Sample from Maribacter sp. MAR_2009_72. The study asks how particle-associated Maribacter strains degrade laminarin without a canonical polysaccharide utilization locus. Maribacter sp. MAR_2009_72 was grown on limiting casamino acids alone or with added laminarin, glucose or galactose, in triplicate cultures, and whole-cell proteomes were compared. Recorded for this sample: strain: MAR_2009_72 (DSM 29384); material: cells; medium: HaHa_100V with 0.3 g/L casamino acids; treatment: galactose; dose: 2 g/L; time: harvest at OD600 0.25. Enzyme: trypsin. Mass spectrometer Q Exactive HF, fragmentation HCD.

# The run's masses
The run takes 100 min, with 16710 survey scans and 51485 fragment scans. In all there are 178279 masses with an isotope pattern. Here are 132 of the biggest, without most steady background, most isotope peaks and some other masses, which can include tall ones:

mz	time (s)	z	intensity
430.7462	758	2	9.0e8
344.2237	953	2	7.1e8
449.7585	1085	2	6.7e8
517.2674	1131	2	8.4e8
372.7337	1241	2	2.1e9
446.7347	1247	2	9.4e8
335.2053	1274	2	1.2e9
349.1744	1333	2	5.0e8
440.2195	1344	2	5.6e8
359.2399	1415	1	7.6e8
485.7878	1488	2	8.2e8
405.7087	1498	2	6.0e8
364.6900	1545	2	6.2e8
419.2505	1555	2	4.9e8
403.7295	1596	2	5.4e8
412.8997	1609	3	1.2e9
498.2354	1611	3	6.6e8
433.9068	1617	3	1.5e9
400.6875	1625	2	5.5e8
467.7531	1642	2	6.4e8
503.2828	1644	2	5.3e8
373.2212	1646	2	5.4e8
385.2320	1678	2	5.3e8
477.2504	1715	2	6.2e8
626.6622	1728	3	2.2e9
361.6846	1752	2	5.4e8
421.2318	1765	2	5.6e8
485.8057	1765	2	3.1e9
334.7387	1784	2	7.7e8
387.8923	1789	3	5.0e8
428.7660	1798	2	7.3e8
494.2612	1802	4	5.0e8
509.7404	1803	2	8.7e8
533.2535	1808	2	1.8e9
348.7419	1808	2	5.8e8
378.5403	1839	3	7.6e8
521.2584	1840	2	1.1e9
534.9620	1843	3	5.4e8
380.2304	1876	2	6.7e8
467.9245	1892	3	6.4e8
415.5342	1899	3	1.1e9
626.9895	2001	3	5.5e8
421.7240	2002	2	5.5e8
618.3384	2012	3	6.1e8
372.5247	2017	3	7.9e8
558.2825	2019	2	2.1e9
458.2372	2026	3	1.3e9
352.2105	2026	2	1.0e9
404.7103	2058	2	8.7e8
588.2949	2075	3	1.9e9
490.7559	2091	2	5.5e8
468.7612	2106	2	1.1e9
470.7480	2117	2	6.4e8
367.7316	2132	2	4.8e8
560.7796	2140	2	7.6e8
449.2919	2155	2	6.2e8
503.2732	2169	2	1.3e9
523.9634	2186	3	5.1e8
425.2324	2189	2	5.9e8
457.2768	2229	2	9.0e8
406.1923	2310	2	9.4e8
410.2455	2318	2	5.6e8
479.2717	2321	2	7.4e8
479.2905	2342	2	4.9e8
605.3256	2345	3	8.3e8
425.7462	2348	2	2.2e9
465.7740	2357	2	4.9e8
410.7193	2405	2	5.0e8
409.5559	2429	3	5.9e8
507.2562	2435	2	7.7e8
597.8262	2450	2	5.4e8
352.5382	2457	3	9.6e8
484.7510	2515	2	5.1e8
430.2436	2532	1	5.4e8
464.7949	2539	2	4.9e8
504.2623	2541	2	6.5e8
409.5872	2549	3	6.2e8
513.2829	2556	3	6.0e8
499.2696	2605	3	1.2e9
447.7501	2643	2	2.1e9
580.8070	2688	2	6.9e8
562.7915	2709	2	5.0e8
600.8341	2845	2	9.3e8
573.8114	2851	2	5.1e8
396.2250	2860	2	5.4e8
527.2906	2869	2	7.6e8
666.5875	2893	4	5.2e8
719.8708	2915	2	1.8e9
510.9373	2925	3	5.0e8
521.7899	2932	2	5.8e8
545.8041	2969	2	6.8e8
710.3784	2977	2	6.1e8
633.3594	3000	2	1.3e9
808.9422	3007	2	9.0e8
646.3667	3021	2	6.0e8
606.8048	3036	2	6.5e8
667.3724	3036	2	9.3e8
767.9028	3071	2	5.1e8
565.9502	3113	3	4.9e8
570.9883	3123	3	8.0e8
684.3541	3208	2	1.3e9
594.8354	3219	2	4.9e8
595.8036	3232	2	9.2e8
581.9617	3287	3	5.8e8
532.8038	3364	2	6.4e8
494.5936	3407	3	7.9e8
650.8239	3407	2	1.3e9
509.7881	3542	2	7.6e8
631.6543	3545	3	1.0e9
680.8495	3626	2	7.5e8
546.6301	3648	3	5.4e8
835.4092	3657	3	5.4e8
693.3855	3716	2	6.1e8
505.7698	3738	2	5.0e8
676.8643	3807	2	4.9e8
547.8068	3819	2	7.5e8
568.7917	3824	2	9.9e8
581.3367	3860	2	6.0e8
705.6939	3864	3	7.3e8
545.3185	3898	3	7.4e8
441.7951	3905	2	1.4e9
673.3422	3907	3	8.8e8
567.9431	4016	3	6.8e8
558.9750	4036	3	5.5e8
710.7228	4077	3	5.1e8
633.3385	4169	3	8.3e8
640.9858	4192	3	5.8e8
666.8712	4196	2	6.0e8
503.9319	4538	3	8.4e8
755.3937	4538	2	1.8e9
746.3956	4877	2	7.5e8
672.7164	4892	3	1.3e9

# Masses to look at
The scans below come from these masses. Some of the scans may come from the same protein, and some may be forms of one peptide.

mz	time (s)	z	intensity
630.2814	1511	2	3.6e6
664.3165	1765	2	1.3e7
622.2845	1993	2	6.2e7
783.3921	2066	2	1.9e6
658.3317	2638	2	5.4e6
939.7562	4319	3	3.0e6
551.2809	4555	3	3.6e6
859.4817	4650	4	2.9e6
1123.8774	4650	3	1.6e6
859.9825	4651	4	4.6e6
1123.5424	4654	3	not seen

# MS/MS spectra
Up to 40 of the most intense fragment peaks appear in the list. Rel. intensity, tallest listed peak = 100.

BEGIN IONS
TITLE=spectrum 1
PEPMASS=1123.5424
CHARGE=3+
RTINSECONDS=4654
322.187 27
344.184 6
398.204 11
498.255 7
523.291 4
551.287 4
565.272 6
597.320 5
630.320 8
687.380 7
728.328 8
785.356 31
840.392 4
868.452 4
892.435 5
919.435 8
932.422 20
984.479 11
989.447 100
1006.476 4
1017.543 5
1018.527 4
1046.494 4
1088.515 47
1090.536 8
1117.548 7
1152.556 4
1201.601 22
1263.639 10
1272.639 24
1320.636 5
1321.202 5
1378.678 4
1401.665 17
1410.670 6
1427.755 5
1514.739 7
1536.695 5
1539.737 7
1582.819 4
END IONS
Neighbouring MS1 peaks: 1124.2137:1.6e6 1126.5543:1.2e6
Likeliest peptide: TIEATVNYNKEFENSNLEALVGFGYQDFR
Posterior probability: 99%
Peak labels:
322.19  y2+
344.18  b3+
498.26  b5-H2O+
565.27  y4+
597.32  b6-H2O+
728.33  y5+
785.36  y6+
892.44  b8+
932.42  y7+
984.48  b17++
989.45  y8+
1006.48  b9+
1088.52  y9+
1117.55  prec-H2O+++
1201.60  y10+
1263.64  b11+
1272.64  y11+
1320.64  y22++
1401.67  y12+
1410.67  b12+
1514.74  y13+
1539.74  b13+

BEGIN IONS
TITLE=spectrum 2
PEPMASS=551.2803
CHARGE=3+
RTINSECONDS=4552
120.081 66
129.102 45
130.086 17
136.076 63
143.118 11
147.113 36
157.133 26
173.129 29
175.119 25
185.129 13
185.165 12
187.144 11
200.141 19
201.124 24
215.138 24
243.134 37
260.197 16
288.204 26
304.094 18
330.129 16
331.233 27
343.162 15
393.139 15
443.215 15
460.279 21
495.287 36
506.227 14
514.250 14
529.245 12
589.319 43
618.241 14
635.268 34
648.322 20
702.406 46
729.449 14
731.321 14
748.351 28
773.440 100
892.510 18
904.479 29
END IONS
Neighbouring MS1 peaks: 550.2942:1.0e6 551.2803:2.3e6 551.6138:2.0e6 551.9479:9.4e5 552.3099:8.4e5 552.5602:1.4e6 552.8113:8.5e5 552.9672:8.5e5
Likeliest peptide: IEYDNLMALEEALK
Posterior probability: 99%
Peak labels:
129.10  y1-H2O+
130.09  y1-NH3+
136.08  imm Y
147.11  y1+
157.13  internal AL-CO
185.13  internal AL
215.14  a2+
243.13  b2+
260.20  y2+
330.13  internal EEA
331.23  y3+
343.16  internal DNL
393.14  internal YDN
443.22  internal ALEE
460.28  y4+
506.23  internal YDNL
589.32  y5+
618.24  b5-NH3+
635.27  b5+
702.41  y6+
731.32  b6-NH3+
748.35  b6+
773.44  y7+
904.48  y8+

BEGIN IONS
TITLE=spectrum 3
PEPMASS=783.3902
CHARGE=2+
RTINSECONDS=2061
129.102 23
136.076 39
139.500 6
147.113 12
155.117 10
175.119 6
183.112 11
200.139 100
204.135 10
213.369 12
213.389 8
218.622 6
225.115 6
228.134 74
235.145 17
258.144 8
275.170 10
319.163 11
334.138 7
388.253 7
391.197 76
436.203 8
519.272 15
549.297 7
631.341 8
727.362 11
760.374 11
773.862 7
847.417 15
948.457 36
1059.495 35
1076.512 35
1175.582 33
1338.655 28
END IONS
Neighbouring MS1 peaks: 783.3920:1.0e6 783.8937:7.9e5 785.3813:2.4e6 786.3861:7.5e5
Likeliest peptide: none found

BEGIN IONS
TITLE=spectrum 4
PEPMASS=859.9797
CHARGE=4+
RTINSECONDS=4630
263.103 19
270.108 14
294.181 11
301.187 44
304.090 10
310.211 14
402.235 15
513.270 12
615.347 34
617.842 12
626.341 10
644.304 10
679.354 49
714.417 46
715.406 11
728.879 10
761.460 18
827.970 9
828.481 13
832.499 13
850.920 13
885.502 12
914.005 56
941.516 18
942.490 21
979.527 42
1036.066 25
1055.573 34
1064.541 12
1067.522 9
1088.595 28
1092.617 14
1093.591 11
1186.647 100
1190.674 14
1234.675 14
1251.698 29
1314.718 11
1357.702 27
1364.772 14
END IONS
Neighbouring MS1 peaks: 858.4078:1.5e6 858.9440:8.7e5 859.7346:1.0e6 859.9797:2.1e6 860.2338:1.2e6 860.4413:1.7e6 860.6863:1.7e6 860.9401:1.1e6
Likeliest peptide: IKELNTENLPVILMGDLNLKPQEAPIQYLK picked at isotope +2
Posterior probability: 90%
Peak labels:
310.21  internal LPV
615.35  internal PIQYL
617.84  b11-NH3++
626.34  b11++
714.42  y12++
761.46  y6+
827.97  y14++
832.50  y7+
885.50  y15++
914.01  y16++
942.49  b8+
979.53  y17++
1036.07  y18++
1055.57  b9+
1092.62  y19++
1186.65  y10+
1190.67  y21++
1234.68  b11-NH3+
1251.70  b11+
1314.72  y11+
1364.77  b12+

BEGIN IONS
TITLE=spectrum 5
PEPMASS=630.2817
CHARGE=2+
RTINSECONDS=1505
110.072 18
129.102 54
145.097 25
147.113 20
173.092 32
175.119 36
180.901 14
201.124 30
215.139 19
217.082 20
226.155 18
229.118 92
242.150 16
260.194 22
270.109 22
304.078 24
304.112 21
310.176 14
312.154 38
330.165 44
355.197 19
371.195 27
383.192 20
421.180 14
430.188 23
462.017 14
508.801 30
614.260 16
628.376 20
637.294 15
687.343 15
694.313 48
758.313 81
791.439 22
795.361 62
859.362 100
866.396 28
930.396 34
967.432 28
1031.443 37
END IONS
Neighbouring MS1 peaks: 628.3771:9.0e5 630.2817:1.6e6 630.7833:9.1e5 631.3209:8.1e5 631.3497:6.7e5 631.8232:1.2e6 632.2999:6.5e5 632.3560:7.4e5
Likeliest peptide: IDTATGSYM[+15.9949]ER
Posterior probability: 99%
Peak labels:
145.10  internal TA-CO
173.09  internal TA
175.12  y1+
201.12  a2+
217.08  internal DT
229.12  b2+
312.15  b3-H2O+
330.17  b3+
383.19  b4-H2O+
421.18  y7-H2O++
430.19  y7++
614.26  y4+
637.29  y5-CH4SO+
694.31  y6-CH4SO+
758.31  y6+
795.36  y7-CH4SO+
859.36  y7+
866.40  y8-CH4SO+
930.40  y8+
1031.44  y9+

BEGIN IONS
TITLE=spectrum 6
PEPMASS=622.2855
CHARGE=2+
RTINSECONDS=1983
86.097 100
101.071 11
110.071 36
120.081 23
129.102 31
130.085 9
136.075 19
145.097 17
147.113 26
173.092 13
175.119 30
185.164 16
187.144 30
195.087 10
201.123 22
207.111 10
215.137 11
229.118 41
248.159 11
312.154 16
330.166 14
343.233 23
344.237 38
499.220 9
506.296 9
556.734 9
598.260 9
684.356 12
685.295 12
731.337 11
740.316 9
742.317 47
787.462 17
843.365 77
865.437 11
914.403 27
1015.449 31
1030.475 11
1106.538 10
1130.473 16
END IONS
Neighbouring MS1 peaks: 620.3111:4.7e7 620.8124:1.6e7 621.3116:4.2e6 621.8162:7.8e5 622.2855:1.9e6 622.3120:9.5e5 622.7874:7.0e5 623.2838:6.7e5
Compared with scan 5, this peptide measures about 15.99 Da lighter. The peaks in common include scan 5's b2+, b3+ and y1+. Shifted by that mass: scan 5's y4+ to 598.26, y6+ to 742.32, y7+ to 843.37, y8+ to 914.40, y9+ to 1015.45.
Likeliest peptide: IDTATGSYMER
Posterior probability: 99%
Peak labels:
86.10  imm L/I
136.08  imm Y
145.10  internal TA-CO
173.09  internal TA
175.12  y1+
201.12  a2+
229.12  b2+
312.15  b3-H2O+
330.17  b3+
499.22  y9-H2O++
556.73  y10-H2O++
598.26  y4+
685.30  y5+
742.32  y6+
843.37  y7+
914.40  y8+
1015.45  y9+
1130.47  y10+

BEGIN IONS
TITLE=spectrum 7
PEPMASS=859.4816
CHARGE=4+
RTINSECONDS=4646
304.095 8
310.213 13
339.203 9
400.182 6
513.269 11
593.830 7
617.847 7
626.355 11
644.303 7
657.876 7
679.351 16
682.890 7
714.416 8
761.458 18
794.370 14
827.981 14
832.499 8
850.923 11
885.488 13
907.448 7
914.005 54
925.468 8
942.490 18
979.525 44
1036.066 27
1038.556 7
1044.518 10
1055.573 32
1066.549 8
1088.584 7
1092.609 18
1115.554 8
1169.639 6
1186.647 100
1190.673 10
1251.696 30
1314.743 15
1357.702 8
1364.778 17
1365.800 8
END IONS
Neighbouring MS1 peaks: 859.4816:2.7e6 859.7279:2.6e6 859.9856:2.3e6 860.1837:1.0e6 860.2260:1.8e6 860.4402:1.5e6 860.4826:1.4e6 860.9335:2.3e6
Likeliest peptide: IKELNTENLPVILMGDLNLKPQEAPIQYLK
Posterior probability: 90%
Peak labels:
304.10  internal MGD
310.21  internal LPV
339.20  internal PIQ
400.18  internal GDLN
593.83  y10++
626.36  b11++
657.88  y11++
682.89  b12++
714.42  y12++
761.46  y6+
827.98  y14++
832.50  y7+
885.49  y15++
914.01  y16++
925.47  b8-NH3+
942.49  b8+
979.53  y17++
1036.07  y18++
1038.56  b9-NH3+
1055.57  b9+
1092.61  y19++
1186.65  y10+
1190.67  y21++
1251.70  b11+
1314.74  y11+
1364.78  b12+

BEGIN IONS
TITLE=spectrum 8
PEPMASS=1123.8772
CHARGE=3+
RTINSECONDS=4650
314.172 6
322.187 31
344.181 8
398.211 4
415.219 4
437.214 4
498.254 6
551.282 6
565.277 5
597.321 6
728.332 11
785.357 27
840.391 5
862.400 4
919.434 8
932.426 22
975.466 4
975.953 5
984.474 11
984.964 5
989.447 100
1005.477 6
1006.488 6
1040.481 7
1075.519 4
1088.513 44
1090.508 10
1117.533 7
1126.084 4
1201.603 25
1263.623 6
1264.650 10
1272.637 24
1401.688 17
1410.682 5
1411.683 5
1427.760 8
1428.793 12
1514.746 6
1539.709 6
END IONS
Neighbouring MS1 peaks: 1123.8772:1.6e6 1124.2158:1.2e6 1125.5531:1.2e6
Likeliest peptide: TIEATVNYNKEFENSNLEALVGFGYQDFR picked at isotope +1
Posterior probability: 90%
Peak labels:
314.17  internal IEA
322.19  y2+
344.18  b3+
415.22  b4+
437.21  y3+
498.25  b5-H2O+
565.28  y4+
597.32  b6-H2O+
728.33  y5+
785.36  y6+
862.40  b15-NH3++
932.43  y7+
975.47  b17-H2O++
975.95  b17-NH3++
984.47  b17++
989.45  y8+
1006.49  b9+
1040.48  b18-NH3++
1088.51  y9+
1117.53  prec-H2O+++
1201.60  y10+
1263.62  b11+
1272.64  y11+
1401.69  y12+
1410.68  b12+
1411.68  b12+ M+1
1514.75  y13+

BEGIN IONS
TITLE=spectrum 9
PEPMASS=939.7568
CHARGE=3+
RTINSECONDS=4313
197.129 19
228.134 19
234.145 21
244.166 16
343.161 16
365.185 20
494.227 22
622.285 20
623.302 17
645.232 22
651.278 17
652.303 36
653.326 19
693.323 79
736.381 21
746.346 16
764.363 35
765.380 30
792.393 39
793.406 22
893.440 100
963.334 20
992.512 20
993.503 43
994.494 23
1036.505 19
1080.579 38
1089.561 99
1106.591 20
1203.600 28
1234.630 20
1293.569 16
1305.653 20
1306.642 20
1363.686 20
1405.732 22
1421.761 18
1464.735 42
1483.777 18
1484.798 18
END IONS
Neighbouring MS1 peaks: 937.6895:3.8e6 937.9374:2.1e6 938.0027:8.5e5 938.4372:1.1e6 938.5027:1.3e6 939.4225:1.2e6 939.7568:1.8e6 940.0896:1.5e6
Likeliest peptide: unknown

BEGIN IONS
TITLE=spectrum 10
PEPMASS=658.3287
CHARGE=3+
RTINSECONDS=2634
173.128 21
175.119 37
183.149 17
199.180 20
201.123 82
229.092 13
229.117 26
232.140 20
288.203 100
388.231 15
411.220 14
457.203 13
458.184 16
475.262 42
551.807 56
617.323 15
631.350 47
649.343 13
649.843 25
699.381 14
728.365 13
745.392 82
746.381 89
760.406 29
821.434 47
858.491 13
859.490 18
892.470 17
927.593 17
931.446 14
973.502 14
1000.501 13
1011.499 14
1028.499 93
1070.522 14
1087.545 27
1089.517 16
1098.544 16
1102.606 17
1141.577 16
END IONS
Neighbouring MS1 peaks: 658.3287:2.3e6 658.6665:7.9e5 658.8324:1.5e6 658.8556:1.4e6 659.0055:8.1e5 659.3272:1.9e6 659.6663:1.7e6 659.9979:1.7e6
Likeliest peptide: unknown

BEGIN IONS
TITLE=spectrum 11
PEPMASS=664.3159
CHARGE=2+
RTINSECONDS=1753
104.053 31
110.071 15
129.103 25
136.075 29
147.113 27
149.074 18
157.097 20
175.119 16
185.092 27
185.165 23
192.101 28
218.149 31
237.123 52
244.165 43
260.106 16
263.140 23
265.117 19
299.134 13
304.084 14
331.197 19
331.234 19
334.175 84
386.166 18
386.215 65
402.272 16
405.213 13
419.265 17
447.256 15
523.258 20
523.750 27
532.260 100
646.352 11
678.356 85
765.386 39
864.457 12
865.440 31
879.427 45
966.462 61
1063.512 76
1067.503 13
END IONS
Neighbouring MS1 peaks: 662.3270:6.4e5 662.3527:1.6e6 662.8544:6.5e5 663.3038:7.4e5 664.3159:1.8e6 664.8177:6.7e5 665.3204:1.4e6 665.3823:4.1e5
Likeliest peptide: YTPSNSPTFASR
Posterior probability: 99%
Peak labels:
136.08  imm Y
157.10  internal PS-CO
175.12  y1+
185.09  internal PS
237.12  a2+
265.12  b2+
299.13  internal PSN
334.18  a3+
386.17  internal PSNS
523.26  y10-H2O++
523.75  y10-NH3++
532.26  y10++
678.36  y6+
765.39  y7+
879.43  y8+
966.46  y9+
1063.51  y10+

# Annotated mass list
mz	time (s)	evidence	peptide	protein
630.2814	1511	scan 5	IDTATGSYM[+15.9949]ER	-
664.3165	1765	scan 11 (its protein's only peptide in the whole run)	YTPSNSPTFASR	PAP2 superfamily protein (A0A1H4LQL0) (rests on one peptide)
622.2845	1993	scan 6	IDTATGSYMER	-
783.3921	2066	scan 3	unassigned	-
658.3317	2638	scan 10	unassigned	-
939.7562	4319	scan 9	unassigned	-
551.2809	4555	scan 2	IEYDNLMALEEALK	-
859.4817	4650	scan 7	IKELNTENLPVILMGDLNLKPQEAPIQYLK	-
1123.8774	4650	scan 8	TIEATVNYNKEFENSNLEALVGFGYQDFR picked at isotope +1	-
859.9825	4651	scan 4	IKELNTENLPVILMGDLNLKPQEAPIQYLK picked at isotope +2	-
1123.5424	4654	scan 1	TIEATVNYNKEFENSNLEALVGFGYQDFR	-